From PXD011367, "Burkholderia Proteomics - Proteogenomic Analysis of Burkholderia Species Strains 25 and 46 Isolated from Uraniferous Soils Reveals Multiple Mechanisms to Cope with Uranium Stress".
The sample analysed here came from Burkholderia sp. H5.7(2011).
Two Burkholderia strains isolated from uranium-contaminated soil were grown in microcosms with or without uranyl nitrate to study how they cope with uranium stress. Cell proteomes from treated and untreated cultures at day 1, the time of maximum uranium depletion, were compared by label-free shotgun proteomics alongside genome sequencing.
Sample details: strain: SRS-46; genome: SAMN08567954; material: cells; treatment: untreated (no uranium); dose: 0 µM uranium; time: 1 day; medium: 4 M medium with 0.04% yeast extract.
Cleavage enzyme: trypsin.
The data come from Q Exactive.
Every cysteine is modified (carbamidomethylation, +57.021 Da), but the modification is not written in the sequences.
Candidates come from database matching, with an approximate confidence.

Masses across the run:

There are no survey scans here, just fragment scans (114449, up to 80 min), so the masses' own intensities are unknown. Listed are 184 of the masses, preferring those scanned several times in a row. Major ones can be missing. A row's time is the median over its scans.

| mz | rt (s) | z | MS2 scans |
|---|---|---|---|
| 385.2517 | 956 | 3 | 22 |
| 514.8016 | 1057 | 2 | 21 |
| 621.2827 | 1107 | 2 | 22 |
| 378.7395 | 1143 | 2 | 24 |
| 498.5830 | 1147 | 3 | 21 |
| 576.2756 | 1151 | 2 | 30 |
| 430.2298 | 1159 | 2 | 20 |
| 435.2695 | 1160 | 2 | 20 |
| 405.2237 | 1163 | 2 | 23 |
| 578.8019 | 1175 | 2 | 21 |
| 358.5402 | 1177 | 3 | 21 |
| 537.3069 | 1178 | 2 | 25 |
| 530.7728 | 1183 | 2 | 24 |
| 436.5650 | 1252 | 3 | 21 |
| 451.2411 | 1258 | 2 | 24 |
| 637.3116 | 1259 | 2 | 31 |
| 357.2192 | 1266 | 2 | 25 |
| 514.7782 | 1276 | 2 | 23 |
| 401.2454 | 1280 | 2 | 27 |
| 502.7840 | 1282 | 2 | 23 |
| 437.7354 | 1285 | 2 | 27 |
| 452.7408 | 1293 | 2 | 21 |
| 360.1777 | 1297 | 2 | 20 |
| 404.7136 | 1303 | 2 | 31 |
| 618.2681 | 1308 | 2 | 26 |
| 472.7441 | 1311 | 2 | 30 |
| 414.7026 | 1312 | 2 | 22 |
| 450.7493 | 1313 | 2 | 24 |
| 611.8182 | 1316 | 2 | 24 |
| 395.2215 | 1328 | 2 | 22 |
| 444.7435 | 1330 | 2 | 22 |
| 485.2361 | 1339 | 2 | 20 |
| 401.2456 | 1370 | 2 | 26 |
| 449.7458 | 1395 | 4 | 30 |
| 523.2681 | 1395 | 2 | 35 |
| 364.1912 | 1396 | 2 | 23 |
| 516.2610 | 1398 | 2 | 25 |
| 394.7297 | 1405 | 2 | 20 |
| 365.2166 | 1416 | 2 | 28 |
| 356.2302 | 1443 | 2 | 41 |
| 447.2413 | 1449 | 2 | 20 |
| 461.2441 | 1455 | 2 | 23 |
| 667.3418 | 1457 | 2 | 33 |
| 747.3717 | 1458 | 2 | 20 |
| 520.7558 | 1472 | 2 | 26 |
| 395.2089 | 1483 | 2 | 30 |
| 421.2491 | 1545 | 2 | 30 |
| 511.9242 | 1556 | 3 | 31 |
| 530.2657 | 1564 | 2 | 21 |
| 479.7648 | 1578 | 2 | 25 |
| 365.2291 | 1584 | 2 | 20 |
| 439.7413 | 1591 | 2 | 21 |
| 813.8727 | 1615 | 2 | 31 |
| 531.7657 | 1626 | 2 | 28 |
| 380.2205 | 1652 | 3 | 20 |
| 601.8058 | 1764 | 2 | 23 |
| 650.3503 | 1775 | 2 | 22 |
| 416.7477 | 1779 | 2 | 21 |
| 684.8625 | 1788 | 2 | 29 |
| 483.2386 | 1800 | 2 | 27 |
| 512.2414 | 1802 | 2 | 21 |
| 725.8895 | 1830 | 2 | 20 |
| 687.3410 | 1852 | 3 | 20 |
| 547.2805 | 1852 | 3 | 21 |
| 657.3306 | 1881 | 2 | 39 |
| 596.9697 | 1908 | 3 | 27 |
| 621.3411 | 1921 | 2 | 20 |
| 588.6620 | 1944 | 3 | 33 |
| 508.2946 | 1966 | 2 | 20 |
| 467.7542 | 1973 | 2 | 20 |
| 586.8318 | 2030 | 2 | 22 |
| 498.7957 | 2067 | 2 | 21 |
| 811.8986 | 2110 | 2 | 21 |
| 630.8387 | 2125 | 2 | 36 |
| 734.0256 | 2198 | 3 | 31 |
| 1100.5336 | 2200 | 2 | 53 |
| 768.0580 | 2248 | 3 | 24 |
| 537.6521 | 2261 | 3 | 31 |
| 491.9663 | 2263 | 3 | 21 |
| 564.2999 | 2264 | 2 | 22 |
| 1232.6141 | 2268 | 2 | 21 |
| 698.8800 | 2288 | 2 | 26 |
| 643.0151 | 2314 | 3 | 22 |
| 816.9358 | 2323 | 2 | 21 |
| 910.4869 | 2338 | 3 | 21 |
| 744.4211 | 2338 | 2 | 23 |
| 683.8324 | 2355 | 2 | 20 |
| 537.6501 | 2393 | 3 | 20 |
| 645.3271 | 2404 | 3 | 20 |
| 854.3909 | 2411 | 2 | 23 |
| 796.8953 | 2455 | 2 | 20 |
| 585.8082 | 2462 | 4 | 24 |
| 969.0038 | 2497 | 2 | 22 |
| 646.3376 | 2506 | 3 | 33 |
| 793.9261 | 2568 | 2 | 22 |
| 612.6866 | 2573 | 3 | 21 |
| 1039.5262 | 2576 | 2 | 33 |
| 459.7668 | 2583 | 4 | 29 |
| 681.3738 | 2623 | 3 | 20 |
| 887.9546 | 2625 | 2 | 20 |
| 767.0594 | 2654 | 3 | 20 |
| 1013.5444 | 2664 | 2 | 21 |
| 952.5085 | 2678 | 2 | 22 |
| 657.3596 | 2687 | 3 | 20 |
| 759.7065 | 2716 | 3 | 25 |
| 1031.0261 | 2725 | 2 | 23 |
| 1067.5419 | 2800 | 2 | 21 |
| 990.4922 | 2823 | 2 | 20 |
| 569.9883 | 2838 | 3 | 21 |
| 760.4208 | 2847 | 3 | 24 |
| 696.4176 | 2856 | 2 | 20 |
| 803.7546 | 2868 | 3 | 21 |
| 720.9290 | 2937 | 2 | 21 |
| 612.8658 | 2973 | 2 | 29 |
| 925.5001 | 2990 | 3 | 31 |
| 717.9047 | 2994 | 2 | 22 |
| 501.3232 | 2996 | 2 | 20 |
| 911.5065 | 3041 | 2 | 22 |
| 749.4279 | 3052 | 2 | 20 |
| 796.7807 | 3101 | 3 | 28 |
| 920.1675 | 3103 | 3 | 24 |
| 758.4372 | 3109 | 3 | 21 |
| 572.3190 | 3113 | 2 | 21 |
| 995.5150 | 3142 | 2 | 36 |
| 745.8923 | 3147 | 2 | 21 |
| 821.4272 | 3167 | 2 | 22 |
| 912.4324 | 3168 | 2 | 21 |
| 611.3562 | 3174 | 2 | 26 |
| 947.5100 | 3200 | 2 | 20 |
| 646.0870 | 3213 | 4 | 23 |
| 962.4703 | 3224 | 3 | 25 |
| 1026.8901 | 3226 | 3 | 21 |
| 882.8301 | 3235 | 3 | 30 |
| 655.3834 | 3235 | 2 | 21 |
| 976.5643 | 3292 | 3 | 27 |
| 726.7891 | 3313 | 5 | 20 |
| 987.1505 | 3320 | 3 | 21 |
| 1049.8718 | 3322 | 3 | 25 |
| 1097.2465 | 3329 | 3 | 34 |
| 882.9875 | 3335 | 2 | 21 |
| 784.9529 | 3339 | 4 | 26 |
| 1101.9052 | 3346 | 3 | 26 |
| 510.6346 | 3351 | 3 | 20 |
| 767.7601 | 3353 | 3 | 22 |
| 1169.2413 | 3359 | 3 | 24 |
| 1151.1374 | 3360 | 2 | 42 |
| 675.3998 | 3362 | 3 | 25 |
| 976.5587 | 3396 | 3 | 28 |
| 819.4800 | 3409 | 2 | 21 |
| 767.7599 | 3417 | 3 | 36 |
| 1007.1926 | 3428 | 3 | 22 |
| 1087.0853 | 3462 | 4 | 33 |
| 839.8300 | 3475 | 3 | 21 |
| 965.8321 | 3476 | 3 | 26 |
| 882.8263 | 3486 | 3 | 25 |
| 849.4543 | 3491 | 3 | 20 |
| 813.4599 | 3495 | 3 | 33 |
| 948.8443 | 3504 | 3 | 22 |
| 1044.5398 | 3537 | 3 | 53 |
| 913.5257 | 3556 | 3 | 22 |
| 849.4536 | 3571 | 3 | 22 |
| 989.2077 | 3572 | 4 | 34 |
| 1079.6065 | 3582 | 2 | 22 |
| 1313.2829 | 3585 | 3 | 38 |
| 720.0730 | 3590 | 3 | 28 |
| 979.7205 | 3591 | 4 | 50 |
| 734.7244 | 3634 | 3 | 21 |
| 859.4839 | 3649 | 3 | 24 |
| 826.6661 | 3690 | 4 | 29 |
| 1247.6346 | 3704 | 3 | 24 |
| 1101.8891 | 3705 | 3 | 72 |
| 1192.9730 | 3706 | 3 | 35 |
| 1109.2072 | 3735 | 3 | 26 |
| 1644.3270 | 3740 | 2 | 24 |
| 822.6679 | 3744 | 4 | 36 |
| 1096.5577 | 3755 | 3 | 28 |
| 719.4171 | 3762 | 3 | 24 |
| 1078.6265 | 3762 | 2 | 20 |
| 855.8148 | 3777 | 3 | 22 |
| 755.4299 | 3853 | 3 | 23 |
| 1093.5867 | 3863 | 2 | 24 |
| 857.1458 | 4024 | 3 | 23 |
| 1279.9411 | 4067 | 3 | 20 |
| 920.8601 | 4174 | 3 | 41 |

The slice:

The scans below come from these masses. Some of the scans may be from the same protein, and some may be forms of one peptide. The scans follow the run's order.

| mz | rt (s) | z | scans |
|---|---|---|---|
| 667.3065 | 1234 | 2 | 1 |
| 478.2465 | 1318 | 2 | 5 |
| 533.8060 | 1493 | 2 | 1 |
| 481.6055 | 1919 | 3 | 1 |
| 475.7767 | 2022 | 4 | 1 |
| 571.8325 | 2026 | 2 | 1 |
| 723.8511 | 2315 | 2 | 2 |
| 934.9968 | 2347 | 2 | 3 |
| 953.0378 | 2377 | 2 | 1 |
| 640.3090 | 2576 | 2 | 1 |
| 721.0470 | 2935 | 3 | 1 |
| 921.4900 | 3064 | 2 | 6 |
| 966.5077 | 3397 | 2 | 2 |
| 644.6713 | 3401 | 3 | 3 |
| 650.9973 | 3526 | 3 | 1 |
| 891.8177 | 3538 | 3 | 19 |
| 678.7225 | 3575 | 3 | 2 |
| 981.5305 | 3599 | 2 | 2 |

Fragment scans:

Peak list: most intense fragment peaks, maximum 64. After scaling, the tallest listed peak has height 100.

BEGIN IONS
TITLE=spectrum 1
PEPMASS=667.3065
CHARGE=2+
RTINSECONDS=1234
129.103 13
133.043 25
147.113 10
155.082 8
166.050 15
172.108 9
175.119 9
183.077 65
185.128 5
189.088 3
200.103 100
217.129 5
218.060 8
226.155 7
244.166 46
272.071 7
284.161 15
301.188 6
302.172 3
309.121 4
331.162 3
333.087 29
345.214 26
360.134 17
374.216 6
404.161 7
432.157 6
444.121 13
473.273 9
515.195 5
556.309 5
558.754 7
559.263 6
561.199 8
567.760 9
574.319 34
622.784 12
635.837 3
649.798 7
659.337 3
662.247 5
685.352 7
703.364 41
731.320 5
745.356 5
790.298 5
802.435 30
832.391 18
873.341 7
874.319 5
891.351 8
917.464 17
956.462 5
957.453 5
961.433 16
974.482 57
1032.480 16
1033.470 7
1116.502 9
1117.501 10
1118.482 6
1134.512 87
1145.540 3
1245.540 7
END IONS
Plausible peptides:
1. AQCGDVETQTPK (0.99)
Protein: Chorismate synthase (aroC, A0AB73G5B8, Burkholderia ubonensis)
Marked peaks:
y1-H2O 129.103
Imm-C(cam) 133.043
y1 147.113
a2 172.108
b2-NH3 183.077
b2 200.103
internal CG 218.060
y2-H2O 226.155
y2 244.166
internal TQT 331.162
internal CGD 333.087
y3 345.214
b3 360.134
internal CGDV 432.157
y4 473.273
y5-H2O 556.309
y10-H2O 2+ 558.754
y10 2+ 567.760
y5 574.319
y11-H2O 2+ 622.784
y6-H2O 685.352
y6 703.364
y7 802.435
y8 917.464
y9-H2O 956.462
y9-NH3 957.453
y9 974.482
y10-H2O 1116.502
y10-H2O isotope 1117.501
y10 1134.512
y11-NH3 1245.540

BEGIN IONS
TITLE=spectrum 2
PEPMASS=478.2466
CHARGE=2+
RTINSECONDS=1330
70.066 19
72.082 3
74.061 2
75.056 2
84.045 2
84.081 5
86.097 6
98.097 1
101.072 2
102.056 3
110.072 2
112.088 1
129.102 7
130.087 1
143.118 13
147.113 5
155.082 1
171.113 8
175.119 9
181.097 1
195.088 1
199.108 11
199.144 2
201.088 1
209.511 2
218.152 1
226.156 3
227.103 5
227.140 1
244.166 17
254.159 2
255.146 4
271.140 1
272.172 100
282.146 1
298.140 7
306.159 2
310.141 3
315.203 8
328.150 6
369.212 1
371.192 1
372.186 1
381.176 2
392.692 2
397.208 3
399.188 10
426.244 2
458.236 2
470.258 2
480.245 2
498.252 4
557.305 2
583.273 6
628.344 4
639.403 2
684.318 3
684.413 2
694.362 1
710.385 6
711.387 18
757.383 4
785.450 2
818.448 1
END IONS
Plausible peptides:
1. TPEAVADPR (0.99)
Protein: Glutathione hydrolase proenzyme (WJ96_08095, A0AAW3MPZ8, Burkholderia ubonensis)
Marked peaks:
Imm-P 70.066
Imm-V 72.082
a1 74.061
Imm-E-H2O 84.045
Imm-E 102.056
Imm-R-NH3 112.088
a2 171.113
y1 175.119
b2-H2O 181.097
b2 199.108
internal EA 201.088
internal PE 227.103
y2-H2O 254.159
y2-NH3 255.146
y2 272.172
internal PEA 298.140
y6-NH3 2+ 306.159
b3-H2O 310.141
b3 328.150
a4 371.192
b4-H2O 381.176
internal PEAV 397.208
b4 399.188
y4 458.236
a5 470.258
b5-H2O 480.245
b5 498.252
y5 557.305
internal PEAVAD 583.273
y6 628.344
b7 684.318
y7 757.383

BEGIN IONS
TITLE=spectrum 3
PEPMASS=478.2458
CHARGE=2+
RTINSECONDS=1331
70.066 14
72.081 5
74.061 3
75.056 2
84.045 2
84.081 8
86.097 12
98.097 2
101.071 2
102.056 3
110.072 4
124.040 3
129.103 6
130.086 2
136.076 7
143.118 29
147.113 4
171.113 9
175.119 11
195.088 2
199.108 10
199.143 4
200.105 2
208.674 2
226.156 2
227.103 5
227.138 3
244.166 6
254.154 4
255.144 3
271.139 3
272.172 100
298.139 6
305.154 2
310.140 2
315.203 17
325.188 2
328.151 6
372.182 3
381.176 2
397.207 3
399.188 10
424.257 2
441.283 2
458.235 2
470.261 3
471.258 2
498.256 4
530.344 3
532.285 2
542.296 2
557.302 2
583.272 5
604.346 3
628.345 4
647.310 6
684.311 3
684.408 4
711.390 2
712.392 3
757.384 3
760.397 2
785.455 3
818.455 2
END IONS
The same precursor as scan 2 and at about the same time. Recurring here: scan 2's b4, b5, y1, y2, y4, y5, y6 and y7.
Plausible peptides:
1. TPEAVADPR (0.99)
Protein: Glutathione hydrolase proenzyme (WJ96_08095, A0AAW3MPZ8, Burkholderia ubonensis)
Marked peaks:
Imm-P 70.066
Imm-V 72.081
a1 74.061
Imm-E-H2O 84.045
Imm-E 102.056
a2 171.113
y1 175.119
b2 199.108
internal PE 227.103
y2-NH3 255.144
y2 272.172
internal PEA 298.139
b3-H2O 310.140
b3 328.151
b4-H2O 381.176
internal PEAV 397.207
b4 399.188
y4 458.235
a5 470.261
b5 498.256
y5 557.302
internal PEAVAD 583.272
y6 628.345
y7 757.384
Probable second peptide in the scan: KAIQYAIDNDRK, charge 3, m/z 478.93; its peaks: y1 147.113, b4 441.283, y4 532.285, b5 604.346, y5 647.310, y6 760.397

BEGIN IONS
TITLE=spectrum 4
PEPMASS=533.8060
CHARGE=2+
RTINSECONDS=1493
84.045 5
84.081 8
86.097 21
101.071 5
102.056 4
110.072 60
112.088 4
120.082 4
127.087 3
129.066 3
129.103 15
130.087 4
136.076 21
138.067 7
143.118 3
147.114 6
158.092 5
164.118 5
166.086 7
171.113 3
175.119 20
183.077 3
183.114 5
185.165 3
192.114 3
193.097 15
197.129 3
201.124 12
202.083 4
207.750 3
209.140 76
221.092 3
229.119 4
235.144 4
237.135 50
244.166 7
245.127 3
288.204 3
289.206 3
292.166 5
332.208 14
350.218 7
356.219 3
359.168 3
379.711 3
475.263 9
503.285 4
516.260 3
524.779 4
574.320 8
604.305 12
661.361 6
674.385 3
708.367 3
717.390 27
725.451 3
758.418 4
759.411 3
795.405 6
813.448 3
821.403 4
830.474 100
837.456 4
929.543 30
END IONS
Plausible peptides:
1. HVILEVNSR (0.99)
Protein: Acetyl-CoA hydrolase/transferase family protein (JAO13_20155, A0A8I1DNV4, Burkholderia cepacia)
Marked peaks:
Imm-E-H2O 84.045
Imm-L/I 86.097
Imm-E 102.056
Imm-H 110.072
Imm-R-NH3 112.088
y1-NH3 158.092
y1 175.119
internal EV-CO 201.124
internal NS 202.083
a2 209.140
internal EV 229.119
b2 237.135
y2-NH3 245.127
b3-H2O 332.208
b3 350.218
internal ILE 356.219
y3-NH3 359.168
y4 475.263
y5 604.305
y6 717.390
y7-NH3 813.448
y7 830.474
y8 929.543

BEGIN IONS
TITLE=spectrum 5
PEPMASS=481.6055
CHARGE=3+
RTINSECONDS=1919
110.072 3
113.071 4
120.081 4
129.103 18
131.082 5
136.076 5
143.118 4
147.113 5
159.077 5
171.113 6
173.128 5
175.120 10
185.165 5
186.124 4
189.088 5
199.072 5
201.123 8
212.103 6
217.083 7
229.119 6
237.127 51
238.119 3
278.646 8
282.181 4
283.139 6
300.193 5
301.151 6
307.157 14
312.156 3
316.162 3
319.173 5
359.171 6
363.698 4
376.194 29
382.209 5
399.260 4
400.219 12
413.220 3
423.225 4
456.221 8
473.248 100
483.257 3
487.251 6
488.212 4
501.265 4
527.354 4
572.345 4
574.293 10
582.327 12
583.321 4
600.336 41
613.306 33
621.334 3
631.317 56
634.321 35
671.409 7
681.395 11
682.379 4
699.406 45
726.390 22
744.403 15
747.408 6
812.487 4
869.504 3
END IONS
Plausible peptides:
1. DGKVSLVIGTPGGSR (0.99)
Protein: Glutathione hydrolase proenzyme (WJ96_08095, A0AAW3MPZ8, Burkholderia ubonensis)
Marked peaks:
internal GT-CO 131.082
internal IG-CO 143.118
internal GT 159.077
internal IG 171.113
internal SL-CO 173.128
y1 175.120
internal GK 186.124
internal SL 201.123
internal PGG 212.103
y5 2+ 237.127
y6-H2O 2+ 278.646
internal VSL-H2O 282.181
b3-H2O 283.139
internal VSL 300.193
b3 301.151
y7-H2O 2+ 307.157
y7 2+ 316.162
y3 319.173
y4-NH3 359.171
y8-H2O 2+ 363.698
y4 376.194
b4-H2O 382.209
internal VSLV 399.260
b4 400.219
y5-NH3 456.221
y5 473.248
b5 487.251
a6 572.345
y6 574.293
b6-H2O 582.327
b6 600.336
y7-H2O 613.306
y7 631.317
a7 671.409
b7-H2O 681.395
b7-NH3 682.379
b7 699.406
y8-H2O 726.390
y8 744.403
b8 812.487
b9 869.504

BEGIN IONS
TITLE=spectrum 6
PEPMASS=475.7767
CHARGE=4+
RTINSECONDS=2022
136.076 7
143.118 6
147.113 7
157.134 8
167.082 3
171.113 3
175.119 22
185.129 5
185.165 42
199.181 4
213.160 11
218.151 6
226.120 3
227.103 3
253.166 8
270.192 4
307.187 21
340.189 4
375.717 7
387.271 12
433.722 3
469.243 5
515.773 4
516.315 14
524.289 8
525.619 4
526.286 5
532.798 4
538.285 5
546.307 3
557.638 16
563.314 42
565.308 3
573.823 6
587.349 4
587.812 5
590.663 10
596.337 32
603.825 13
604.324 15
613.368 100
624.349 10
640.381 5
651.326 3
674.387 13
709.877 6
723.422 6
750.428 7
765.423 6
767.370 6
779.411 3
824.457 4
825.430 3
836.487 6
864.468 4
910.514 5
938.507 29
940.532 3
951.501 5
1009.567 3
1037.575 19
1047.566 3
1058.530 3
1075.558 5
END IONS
Plausible peptides:
1. IVLRPQEISNHPELVR (0.99)
Protein: Acetyl-CoA hydrolase/transferase family protein (JAO13_20155, A0A8I1DNV4, Burkholderia cepacia)
Marked peaks:
y1 175.119
a2 185.165
b2 213.160
internal PQ 226.120
internal PE 227.103
internal LR 270.192
y5 2+ 307.187
internal PEL 340.189
y6 2+ 375.717
y3 387.271
y4 516.315
y9-NH3 2+ 524.289
y13 3+ 525.619
y9 2+ 532.798
y14 3+ 563.314
y15 3+ 596.337
y5 613.368
y12 2+ 709.877
y6 750.428
y13-NH3 2+ 779.411
y7 864.468
y8 951.501
y9-NH3 1047.566

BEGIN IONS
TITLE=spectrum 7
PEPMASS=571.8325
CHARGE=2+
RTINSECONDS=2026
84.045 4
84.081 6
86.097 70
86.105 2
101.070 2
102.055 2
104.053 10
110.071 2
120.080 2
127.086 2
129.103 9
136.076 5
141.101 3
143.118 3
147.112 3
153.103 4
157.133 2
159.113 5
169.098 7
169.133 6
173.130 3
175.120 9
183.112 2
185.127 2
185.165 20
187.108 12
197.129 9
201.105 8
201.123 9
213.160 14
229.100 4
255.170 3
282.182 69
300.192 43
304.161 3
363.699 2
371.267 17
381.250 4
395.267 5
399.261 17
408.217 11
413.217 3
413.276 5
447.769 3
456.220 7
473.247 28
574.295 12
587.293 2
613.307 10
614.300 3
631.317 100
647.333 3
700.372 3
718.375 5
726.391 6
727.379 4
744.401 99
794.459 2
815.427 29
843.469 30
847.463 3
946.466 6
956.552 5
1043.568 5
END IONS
Against scan 5, this peptide measures about 300.14 Da lighter. The peaks in common include that scan's y1, y5, y6, y7 and y8. Shifted by that mass: scan 5's b5 to 187.108 (b2 here), b6 to 300.192 (b3 here), b7 to 399.261 (b4 here).
Plausible peptides:
1. VSLVIGTPGGSR (0.99)
Protein: Glutathione hydrolase proenzyme (WJ96_08095, A0AAW3MPZ8, Burkholderia ubonensis)
Marked peaks:
Imm-L/I 86.097
a2 159.113
b2-H2O 169.098
internal SL-CO 173.130
y1 175.120
internal SL-H2O 183.112
internal LV-CO 185.165
b2 187.108
internal SL 201.123
internal LV 213.160
b3-H2O 282.182
b3 300.192
y8-H2O 2+ 363.699
a4 371.267
b4-H2O 381.250
b4 399.261
internal SLVI 413.276
y5-NH3 456.220
y5 473.247
y6 574.295
y7-H2O 613.307
y7 631.317
y8-H2O 726.391
y8-NH3 727.379
y8 744.401
y9 843.469
y10 956.552
Probable second peptide in the scan: VPMPALTEER, charge 2, m/z 571.80; its peaks: b2 197.129, y2 304.161, y5 647.333, y6 718.375, y7 815.427, y8 946.466

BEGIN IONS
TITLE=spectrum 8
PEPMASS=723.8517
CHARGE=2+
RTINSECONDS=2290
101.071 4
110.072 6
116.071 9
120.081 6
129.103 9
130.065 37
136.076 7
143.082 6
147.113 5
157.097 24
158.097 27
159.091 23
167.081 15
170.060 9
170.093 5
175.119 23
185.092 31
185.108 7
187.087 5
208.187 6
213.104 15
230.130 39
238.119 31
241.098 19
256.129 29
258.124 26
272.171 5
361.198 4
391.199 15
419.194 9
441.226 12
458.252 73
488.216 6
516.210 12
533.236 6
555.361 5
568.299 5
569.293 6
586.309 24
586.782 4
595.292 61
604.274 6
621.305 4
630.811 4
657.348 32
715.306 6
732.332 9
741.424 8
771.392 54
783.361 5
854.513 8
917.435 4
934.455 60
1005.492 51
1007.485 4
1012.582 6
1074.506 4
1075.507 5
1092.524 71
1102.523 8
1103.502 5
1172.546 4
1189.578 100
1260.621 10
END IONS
Plausible peptides:
1. WAPSAYNAQPWR (0.99)
Protein: Nitroreductase (WJ53_03045, A0AB73G7I0, Burkholderia ubonensis)
Marked peaks:
Imm-Q 101.071
Imm-Y 136.076
internal PS-CO 157.097
Imm-W 159.091
internal PS-H2O 167.081
y1 175.119
internal PS 185.092
a2 230.130
internal APS-H2O 238.119
internal APS 256.129
b2 258.124
y2 361.198
internal PSAY 419.194
y3-NH3 441.226
y3 458.252
internal PSAYN 533.236
y4-H2O 568.299
y4 586.309
y10-NH3 2+ 586.782
y10 2+ 595.292
internal PSAYNA 604.274
y11 2+ 630.811
y5 657.348
y6 771.392
y7-NH3 917.435
y7 934.455
y8 1005.492
y9-H2O 1074.506
y9-NH3 1075.507
y9 1092.524
y10-NH3 1172.546
y10 1189.578
y11 1260.621

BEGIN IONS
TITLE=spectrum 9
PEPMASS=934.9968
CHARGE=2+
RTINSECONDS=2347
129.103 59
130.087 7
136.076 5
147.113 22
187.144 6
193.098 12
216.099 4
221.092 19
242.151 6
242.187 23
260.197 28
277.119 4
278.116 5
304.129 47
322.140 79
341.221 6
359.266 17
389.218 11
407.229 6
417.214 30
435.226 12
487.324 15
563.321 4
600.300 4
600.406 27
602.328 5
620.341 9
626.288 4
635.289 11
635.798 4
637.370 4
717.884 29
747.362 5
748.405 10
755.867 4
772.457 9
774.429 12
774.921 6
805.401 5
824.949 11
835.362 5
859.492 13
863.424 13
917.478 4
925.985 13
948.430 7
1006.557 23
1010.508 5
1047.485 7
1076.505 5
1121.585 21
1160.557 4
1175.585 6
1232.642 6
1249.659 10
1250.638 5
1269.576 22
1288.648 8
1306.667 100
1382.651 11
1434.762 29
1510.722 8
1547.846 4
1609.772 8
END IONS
Plausible peptides:
1. GYTLKGQDFSGDIQVIK (0.99)
Protein: Glutathione hydrolase proenzyme (WJ96_08095, A0AAW3MPZ8, Burkholderia ubonensis)
Marked peaks:
y1-H2O 129.103
y1-NH3 130.087
Imm-Y 136.076
y1 147.113
a2 193.098
b2 221.092
internal IQ 242.151
y2-H2O 242.187
y2 260.197
b3-H2O 304.129
b3 322.140
internal IQV 341.221
y3 359.266
a4 407.229
b4-H2O 417.214
b4 435.226
y4 487.324
b5 563.321
y5 600.406
b6-H2O 602.328
b6 620.341
b12-H2O 2+ 626.288
b12 2+ 635.289
y13 2+ 717.884
b7 748.405
b14 2+ 755.867
y7 772.457
y14 2+ 774.429
b15 2+ 805.401
y15 2+ 824.949
y8 859.492
b8 863.424
precursor-H2O 2+ 925.985
y9 1006.557
b9 1010.508
y10 1121.585
y11 1249.659
b12 1269.576
y12-H2O 1288.648
y12 1306.667
b13 1382.651
y13 1434.762
b14 1510.722
y14 1547.846
b15 1609.772

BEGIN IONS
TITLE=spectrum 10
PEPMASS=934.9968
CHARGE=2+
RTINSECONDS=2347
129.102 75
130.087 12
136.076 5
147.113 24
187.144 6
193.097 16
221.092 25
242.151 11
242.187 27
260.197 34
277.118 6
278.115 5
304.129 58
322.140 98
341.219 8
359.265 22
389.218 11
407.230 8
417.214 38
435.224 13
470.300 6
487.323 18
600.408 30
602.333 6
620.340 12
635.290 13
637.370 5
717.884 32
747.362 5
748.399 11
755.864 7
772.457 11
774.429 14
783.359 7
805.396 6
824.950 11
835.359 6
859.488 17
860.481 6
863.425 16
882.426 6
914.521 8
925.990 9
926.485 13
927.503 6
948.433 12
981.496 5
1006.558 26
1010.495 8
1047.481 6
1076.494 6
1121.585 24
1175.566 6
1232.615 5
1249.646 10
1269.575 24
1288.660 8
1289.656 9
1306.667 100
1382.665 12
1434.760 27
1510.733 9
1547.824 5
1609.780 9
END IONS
The same precursor as scan 9 and at about the same time. Shared peaks include scan 9's y9, y10, y11, y12, y13, y13 2+, y14 2+ and y15 2+.
Plausible peptides:
1. GYTLKGQDFSGDIQVIK (0.99)
Protein: Glutathione hydrolase proenzyme (WJ96_08095, A0AAW3MPZ8, Burkholderia ubonensis)
Marked peaks:
y1-H2O 129.102
y1-NH3 130.087
Imm-Y 136.076
y1 147.113
a2 193.097
b2 221.092
internal IQ 242.151
y2-H2O 242.187
y2 260.197
b3-H2O 304.129
b3 322.140
internal IQV 341.219
y3 359.265
a4 407.230
b4-H2O 417.214
b4 435.224
y4-NH3 470.300
y4 487.323
y5 600.408
b6-H2O 602.333
b6 620.340
b12 2+ 635.290
y13 2+ 717.884
b7 748.399
b14 2+ 755.864
y7 772.457
y14 2+ 774.429
b15 2+ 805.396
y15 2+ 824.950
y8 859.488
b8 863.425
precursor-H2O 2+ 925.990
precursor-NH3 2+ 926.485
y9 1006.558
b9 1010.495
y10 1121.585
y11-NH3 1232.615
y11 1249.646
b12 1269.575
y12-H2O 1288.660
y12-H2O isotope 1289.656
y12 1306.667
b13 1382.665
y13 1434.760
b15 1609.780

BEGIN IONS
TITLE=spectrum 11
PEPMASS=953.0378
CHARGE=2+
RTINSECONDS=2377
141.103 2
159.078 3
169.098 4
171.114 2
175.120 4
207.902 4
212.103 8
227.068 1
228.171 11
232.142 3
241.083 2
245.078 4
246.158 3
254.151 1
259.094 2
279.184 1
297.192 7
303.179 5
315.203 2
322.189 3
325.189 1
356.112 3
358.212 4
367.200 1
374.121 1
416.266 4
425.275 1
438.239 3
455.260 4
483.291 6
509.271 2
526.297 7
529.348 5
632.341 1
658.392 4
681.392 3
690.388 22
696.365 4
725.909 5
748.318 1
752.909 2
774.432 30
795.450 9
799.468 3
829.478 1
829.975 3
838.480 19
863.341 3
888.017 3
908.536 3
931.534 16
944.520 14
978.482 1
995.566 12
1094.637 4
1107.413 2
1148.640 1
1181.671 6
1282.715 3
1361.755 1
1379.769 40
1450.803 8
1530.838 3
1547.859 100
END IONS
Plausible peptides:
1. [Carbamyl]-SVKPAPTTVSIHDLIAGR (0.90)
Protein: a variant or close relative of Nitroreductase (WJ53_03045, A0AB73G7I0, Burkholderia ubonensis)
Marked peaks:
internal PA-CO 141.103
internal PA 169.098
y1 175.120
b2-H2O 212.103
internal VK 228.171
y2 232.142
internal KPA 297.192
y3 303.179
b3 358.212
internal PAPT 367.200
y4 416.266
b4-NH3 438.239
b4 455.260
b5-NH3 509.271
b5 526.297
y5 529.348
y13-H2O 2+ 681.392
y13 2+ 690.388
y14 2+ 725.909
y15 2+ 774.432
y16-H2O 2+ 829.478
y16-NH3 2+ 829.975
y16 2+ 838.480
y17 2+ 888.017
precursor-NH3 2+ 944.520
y11 1181.671
y12 1282.715
y13-H2O 1361.755
y13 1379.769
y14 1450.803
y15-NH3 1530.838
y15 1547.859

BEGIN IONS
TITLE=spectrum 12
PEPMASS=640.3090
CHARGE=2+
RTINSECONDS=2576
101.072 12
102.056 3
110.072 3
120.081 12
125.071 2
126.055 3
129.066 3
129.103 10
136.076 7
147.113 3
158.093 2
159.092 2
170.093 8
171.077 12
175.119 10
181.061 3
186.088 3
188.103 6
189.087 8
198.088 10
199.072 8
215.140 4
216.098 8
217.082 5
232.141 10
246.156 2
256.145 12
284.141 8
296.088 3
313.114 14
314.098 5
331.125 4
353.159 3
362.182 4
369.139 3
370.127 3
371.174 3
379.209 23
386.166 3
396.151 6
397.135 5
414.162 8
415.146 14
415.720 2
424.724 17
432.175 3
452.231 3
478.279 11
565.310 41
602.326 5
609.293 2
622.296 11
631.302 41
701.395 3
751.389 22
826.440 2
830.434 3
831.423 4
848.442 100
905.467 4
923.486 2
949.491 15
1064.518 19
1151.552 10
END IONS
Plausible peptides:
1. QSDTPWSVFGR (0.99)
Protein: Glutamine amidotransferase (WL73_25880, A0A107F8B3, Burkholderia ubonensis)
Marked peaks:
a1 101.072
Imm-F 120.081
y1-NH3 158.093
Imm-W 159.092
y1 175.119
a2 188.103
internal DT-CO 189.087
b2-H2O 198.088
b2-NH3 199.072
b2 216.098
internal DT 217.082
y2 232.141
internal PW-CO 256.145
internal PW 284.141
b3-H2O 313.114
b3-NH3 314.098
b3 331.125
internal PWS-H2O 353.159
y3-NH3 362.182
internal PWS 371.174
y3 379.209
b4-H2O 414.162
b4-NH3 415.146
y7-H2O 2+ 415.720
y7 2+ 424.724
b4 432.175
y4 478.279
y5 565.310
precursor-H2O 2+ 631.302
y6 751.389
y7-H2O 830.434
y7-NH3 831.423
y7 848.442
y8 949.491
y9 1064.518
y10 1151.552

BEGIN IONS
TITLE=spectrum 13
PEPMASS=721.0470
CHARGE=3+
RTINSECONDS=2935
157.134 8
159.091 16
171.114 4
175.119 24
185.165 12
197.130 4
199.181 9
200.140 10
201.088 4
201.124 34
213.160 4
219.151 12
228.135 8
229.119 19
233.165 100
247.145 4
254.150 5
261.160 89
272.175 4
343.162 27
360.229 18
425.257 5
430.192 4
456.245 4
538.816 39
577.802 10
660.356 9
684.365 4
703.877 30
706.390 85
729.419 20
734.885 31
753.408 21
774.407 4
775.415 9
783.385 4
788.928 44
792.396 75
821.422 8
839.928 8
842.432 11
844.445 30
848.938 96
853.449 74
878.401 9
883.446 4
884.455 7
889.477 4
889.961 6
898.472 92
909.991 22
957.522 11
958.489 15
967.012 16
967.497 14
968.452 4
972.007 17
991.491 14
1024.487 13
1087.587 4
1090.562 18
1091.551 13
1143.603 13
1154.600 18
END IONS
Plausible peptides:
1. DLNIEAVSAGDGIIEGIRYR (0.90)
Protein: Glutamine amidotransferase (WL73_25880, A0A107F8B3, Burkholderia ubonensis)
Marked peaks:
y1 175.119
a2 201.124
b2 229.119
b3 343.162
b4 456.245
y9 2+ 538.816
y12 2+ 660.356
y13 2+ 703.877
y14 2+ 753.408
y15 2+ 788.928
b8 842.432
y16-H2O 2+ 844.445
y16 2+ 853.449
y17 2+ 909.991
y18 2+ 967.012

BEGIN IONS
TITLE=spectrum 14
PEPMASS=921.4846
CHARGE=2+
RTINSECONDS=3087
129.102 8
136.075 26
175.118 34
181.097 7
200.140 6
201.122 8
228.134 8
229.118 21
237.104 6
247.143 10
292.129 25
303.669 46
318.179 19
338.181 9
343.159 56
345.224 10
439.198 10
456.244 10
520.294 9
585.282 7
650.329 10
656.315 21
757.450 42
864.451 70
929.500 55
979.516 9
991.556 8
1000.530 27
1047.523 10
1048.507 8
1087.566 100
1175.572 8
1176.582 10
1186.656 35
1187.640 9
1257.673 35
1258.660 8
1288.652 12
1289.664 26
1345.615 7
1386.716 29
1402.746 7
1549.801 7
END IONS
Compared with scan 13, this peptide measures about 319.16 Da lighter. The peaks in common include scan 13's b2, b3, b4 and y1.
Plausible peptides:
1. DLNIEAVSAGDGIIEGIR (0.99)
Protein: Glutamine amidotransferase (WL73_25880, A0A107F8B3, Burkholderia ubonensis)
Marked peaks:
y1 175.118
a2 201.122
internal LN 228.134
b2 229.118
b3 343.159
y3 345.224
b4 456.244
b5 585.282
b6 656.315
y7 757.450
y9 929.500
y10 1000.530
y11 1087.566
y12 1186.656
y13 1257.673
y14 1386.716

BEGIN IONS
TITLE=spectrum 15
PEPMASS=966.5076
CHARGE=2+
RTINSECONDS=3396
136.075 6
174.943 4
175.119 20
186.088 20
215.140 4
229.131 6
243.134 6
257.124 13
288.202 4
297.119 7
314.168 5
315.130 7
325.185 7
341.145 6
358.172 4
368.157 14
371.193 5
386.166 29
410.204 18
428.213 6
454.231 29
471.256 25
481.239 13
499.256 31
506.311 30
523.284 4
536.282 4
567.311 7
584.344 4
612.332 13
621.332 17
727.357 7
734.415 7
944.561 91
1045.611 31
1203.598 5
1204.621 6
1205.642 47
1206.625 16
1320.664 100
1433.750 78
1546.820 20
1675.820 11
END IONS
Plausible peptides:
1. AGGAELLDCTPLLDAFLR (0.99)
Protein: Glutamine amidotransferase (WL73_25880, A0A107F8B3, Burkholderia ubonensis)
Marked peaks:
y1 175.119
b3 186.088
internal EL-CO 215.140
a4 229.131
internal EL 243.134
b4 257.124
y2 288.202
internal GGAE 315.130
a5 358.172
b5-H2O 368.157
internal GAEL 371.193
b5 386.166
a6 471.256
b6-H2O 481.239
b6 499.256
y4 506.311
a7 584.344
b7 612.332
y5 621.332
b8 727.357
y6 734.415
y8 944.561
y9 1045.611
y10 1205.642
y11 1320.664
y12 1433.750
y13 1546.820

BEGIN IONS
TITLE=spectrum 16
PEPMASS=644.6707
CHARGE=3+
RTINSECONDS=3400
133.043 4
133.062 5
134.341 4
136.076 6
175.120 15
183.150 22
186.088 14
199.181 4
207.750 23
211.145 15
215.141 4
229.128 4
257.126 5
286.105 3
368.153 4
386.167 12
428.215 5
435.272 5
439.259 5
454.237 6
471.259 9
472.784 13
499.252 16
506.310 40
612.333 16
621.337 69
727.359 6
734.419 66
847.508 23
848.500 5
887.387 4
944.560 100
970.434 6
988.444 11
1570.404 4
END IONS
The same neutral mass as scan 15, in a different charge state and at about the same time. Recurring here: that scan's b6, b7, b8, y1, y4, y5, y6 and y8.
Plausible peptides:
1. AGGAELLDCTPLLDAFLR (0.99)
Protein: Glutamine amidotransferase (WL73_25880, A0A107F8B3, Burkholderia ubonensis)
Marked peaks:
Imm-C(cam) 133.043
y1 175.120
internal PL-CO 183.150
b3 186.088
internal PL 211.145
a4 229.128
b4 257.126
b5-H2O 368.153
b5 386.167
y3 435.272
internal PLLD 439.259
a6 471.259
y8 2+ 472.784
b6 499.252
y4 506.310
b7 612.333
y5 621.337
b8 727.359
y6 734.419
y7 847.508
b9 887.387
y8 944.560
b10-H2O 970.434
b10 988.444

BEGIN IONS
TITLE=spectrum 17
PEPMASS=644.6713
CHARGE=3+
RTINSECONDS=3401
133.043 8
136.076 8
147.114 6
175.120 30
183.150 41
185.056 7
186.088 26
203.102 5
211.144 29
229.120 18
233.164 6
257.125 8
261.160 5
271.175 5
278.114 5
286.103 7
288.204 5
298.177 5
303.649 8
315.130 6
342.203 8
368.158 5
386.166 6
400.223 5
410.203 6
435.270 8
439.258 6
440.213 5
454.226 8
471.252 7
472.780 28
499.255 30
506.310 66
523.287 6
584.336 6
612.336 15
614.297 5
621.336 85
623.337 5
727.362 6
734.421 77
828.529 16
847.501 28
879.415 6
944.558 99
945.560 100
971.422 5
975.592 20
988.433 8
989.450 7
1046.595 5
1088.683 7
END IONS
Same precursor as scan 16 and at about the same time. Recurring here: scan 16's y1, y3, y4, y5, y6, y7, y8 and y8 2+.
Plausible peptides:
1. AGGAELLDCTPLLDAFLR (0.99)
Protein: Glutamine amidotransferase (WL73_25880, A0A107F8B3, Burkholderia ubonensis)
Marked peaks:
Imm-C(cam) 133.043
y1 175.120
internal PL-CO 183.150
b3 186.088
internal PL 211.144
internal LD 229.120
internal FL-CO 233.164
b4 257.125
internal FL 261.160
y2-NH3 271.175
y2 288.204
internal GGAE 315.130
internal LLD 342.203
b5-H2O 368.158
b5 386.166
y3 435.270
internal PLLD 439.258
y8 2+ 472.780
b6 499.255
y4 506.310
b7 612.336
y5 621.336
b8 727.362
y6 734.421
y7 847.501
y8 944.558
y8 isotope 945.560
b10 988.433

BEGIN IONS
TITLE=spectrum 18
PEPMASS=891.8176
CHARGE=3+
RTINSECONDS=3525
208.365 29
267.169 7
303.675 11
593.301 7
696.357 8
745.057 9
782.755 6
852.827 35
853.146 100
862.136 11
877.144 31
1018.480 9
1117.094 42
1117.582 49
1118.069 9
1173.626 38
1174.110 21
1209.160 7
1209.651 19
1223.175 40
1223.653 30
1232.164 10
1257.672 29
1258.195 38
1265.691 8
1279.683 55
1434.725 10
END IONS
Plausible peptides: unassigned

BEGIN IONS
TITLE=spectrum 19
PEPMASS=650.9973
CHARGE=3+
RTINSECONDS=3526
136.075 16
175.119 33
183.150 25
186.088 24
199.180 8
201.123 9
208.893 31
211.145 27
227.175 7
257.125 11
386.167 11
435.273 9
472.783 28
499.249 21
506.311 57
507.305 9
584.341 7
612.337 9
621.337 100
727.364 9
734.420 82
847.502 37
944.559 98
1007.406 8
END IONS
Plausible peptides:
1. AGGSELLDCTPLLDAFLR selected as M+3 (0.90)
Protein: a variant or close relative of Glutamine amidotransferase (WL73_25880, A0A107F8B3, Burkholderia ubonensis)
Marked peaks:
y1 175.119
internal PL-CO 183.150
b3 186.088
internal LL-CO 199.180
internal PL 211.145
internal LL 227.175
y3 435.273
y8 2+ 472.783
y4 506.311
y5 621.337
y6 734.420
y7 847.502
y8 944.559

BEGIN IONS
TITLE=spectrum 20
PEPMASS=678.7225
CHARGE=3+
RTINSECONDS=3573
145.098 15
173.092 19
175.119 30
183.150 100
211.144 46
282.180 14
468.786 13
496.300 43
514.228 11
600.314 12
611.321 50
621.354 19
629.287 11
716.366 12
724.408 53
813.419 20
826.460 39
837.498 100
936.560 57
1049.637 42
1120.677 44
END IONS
Plausible peptides:
1. ATPIAESMLALVLIDHALR (0.99)
Protein: Chorismate synthase (aroC, A0AB73G5B8, Burkholderia ubonensis)
Marked peaks:
a2 145.098
b2 173.092
y1 175.119
internal PI-CO 183.150
internal PI 211.144
internal PIA 282.180
y8 2+ 468.786
y4 496.300
y5 611.321
y17 3+ 621.354
y6 724.408
y15 2+ 826.460
y7 837.498
y8 936.560
y9 1049.637
y10 1120.677

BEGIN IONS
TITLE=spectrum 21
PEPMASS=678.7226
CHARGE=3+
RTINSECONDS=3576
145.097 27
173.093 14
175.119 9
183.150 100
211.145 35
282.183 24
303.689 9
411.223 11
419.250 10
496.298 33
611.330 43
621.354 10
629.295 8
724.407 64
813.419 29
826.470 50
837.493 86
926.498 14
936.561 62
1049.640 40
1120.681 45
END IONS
The same precursor as scan 20 and at about the same time. Shared peaks include that scan's y5, y6, y7, y8, y9, y10, y15 2+ and y17 3+.
Plausible peptides:
1. ATPIAESMLALVLIDHALR (0.99)
Protein: Chorismate synthase (aroC, A0AB73G5B8, Burkholderia ubonensis)
Marked peaks:
a2 145.097
b2 173.093
y1 175.119
internal PI-CO 183.150
internal PI 211.145
internal PIA 282.183
internal PIAE 411.223
y7 2+ 419.250
y4 496.298
y5 611.330
y17 3+ 621.354
internal PIAESM 629.295
y6 724.407
y15 2+ 826.470
y7 837.493
y8 936.561
y9 1049.640
y10 1120.681

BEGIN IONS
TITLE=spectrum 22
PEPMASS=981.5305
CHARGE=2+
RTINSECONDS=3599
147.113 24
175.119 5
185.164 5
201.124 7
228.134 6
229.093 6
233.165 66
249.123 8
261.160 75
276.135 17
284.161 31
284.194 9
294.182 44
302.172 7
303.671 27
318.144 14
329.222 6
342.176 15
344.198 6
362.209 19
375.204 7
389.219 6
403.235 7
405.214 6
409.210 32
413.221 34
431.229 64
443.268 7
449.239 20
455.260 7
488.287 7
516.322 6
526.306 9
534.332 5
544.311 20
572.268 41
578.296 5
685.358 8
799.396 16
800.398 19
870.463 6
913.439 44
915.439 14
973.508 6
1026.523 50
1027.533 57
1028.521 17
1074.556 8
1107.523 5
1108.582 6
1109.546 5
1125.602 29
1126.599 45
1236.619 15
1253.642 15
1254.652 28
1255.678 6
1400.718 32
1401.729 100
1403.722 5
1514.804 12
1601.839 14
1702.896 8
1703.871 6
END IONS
Plausible peptides:
1. IFTSIFQVINNIYDFK (0.99)
Protein: Glutathione hydrolase proenzyme (WJ96_08095, A0AAW3MPZ8, Burkholderia ubonensis)
Marked peaks:
y1 147.113
internal SI 201.124
internal QV 228.134
internal NN 229.093
a2 233.165
internal FT 249.123
b2 261.160
internal FQ 276.135
internal TSI-H2O 284.161
y2 294.182
internal TSI 302.172
internal INN 342.176
b3-H2O 344.198
b3 362.209
internal FQV 375.204
internal IFQ 389.219
y3 409.210
b4-H2O 431.229
b4 449.239
internal QVIN 455.260
internal IFQV 488.287
b5-H2O 544.311
y4 572.268
y5 685.358
y6 799.396
y7 913.439
y8 1026.523
y8 isotope 1027.533
y9-NH3 1108.582
y9 1125.602
y10-NH3 1236.619
y10 1253.642
y11 1400.718

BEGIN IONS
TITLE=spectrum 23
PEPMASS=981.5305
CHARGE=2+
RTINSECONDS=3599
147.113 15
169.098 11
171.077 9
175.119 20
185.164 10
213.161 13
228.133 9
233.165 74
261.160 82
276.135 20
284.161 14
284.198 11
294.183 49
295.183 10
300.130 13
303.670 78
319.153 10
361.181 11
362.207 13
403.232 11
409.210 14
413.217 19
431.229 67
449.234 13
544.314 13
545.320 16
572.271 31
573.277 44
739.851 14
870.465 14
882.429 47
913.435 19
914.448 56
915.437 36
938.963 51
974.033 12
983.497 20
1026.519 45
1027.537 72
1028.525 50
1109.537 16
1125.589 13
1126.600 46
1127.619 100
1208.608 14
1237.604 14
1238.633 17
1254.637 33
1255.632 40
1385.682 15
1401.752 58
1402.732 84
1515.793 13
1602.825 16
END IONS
Same precursor as scan 22 and at about the same time. Shared peaks include scan 22's b4, y1, y2, y3, y4, y7, y8 and y9.
Plausible peptides:
1. IFTSIFQVINNIYDFK (0.99)
Protein: Glutathione hydrolase proenzyme (WJ96_08095, A0AAW3MPZ8, Burkholderia ubonensis)
Marked peaks:
y1 147.113
a2 233.165
b2 261.160
y2 294.183
b3 362.207
y3 409.210
b4-H2O 431.229
b4 449.234
b5-H2O 544.314
y4 572.271
y7 913.435
y8 1026.519
y9 1125.589

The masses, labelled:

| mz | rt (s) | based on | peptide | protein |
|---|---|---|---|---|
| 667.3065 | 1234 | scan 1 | AQCGDVETQTPK | aroC |
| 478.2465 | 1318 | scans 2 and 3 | TPEAVADPR | Glutathione hydrolase proenzyme (A0AAW3MPZ8) |
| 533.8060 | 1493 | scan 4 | HVILEVNSR | Acetyl-CoA hydrolase/transferase family protein (A0A8I1DNV4) |
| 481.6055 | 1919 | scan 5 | DGKVSLVIGTPGGSR | Glutathione hydrolase proenzyme (A0AAW3MPZ8) |
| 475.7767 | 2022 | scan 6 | IVLRPQEISNHPELVR | Acetyl-CoA hydrolase/transferase family protein (A0A8I1DNV4) |
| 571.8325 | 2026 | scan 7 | VSLVIGTPGGSR | Glutathione hydrolase proenzyme (A0AAW3MPZ8) |
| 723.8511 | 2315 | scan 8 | WAPSAYNAQPWR | Nitroreductase (A0AB73G7I0) |
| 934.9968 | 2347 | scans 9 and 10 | GYTLKGQDFSGDIQVIK | Glutathione hydrolase proenzyme (A0AAW3MPZ8) |
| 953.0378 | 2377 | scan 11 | [Carbamyl]-SVKPAPTTVSIHDLIAGR | a variant or close relative of Nitroreductase (A0AB73G7I0) |
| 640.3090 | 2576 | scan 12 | QSDTPWSVFGR | Glutamine amidotransferase (A0A107F8B3) |
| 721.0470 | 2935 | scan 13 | DLNIEAVSAGDGIIEGIRYR | Glutamine amidotransferase (A0A107F8B3) |
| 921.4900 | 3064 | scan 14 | DLNIEAVSAGDGIIEGIR | Glutamine amidotransferase (A0A107F8B3) |
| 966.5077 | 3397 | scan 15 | AGGAELLDCTPLLDAFLR | Glutamine amidotransferase (A0A107F8B3) |
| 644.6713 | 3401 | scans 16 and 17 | AGGAELLDCTPLLDAFLR | Glutamine amidotransferase (A0A107F8B3) |
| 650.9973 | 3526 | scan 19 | AGGSELLDCTPLLDAFLR selected as M+3 | a variant or close relative of Glutamine amidotransferase (A0A107F8B3) |
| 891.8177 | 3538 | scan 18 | unassigned | - |
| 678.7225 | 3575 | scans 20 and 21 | ATPIAESMLALVLIDHALR | aroC |
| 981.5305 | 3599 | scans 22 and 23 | IFTSIFQVINNIYDFK | Glutathione hydrolase proenzyme (A0AAW3MPZ8) |

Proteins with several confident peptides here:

- Scans 1, 20 and 21: 2 peptides of Chorismate synthase (aroC, A0AB73G5B8, Burkholderia ubonensis). These scans cover residues 328-346 and 349-360 of its 366 residues.
- Scans 2, 3, 5, 7, 9, 10, 22 and 23: 5 peptides of Glutathione hydrolase proenzyme (WJ96_08095, A0AAW3MPZ8, Burkholderia ubonensis). These scans cover residues 463-493, 535-551 and 556-564 of its 573 residues.
- Scans 4 and 6: 2 peptides of Acetyl-CoA hydrolase/transferase family protein (JAO13_20155, A0A8I1DNV4, Burkholderia cepacia). These scans cover residues 164-172 and 338-353 of its 504 residues.
- Scans 8 and 11: 2 peptides of Nitroreductase (WJ53_03045, A0AB73G7I0, Burkholderia ubonensis) or of its close relatives.
- Scans 12, 13, 14, 15, 16, 17 and 19: 5 peptides of Glutamine amidotransferase (WL73_25880, A0A107F8B3, Burkholderia ubonensis) or of its close relatives.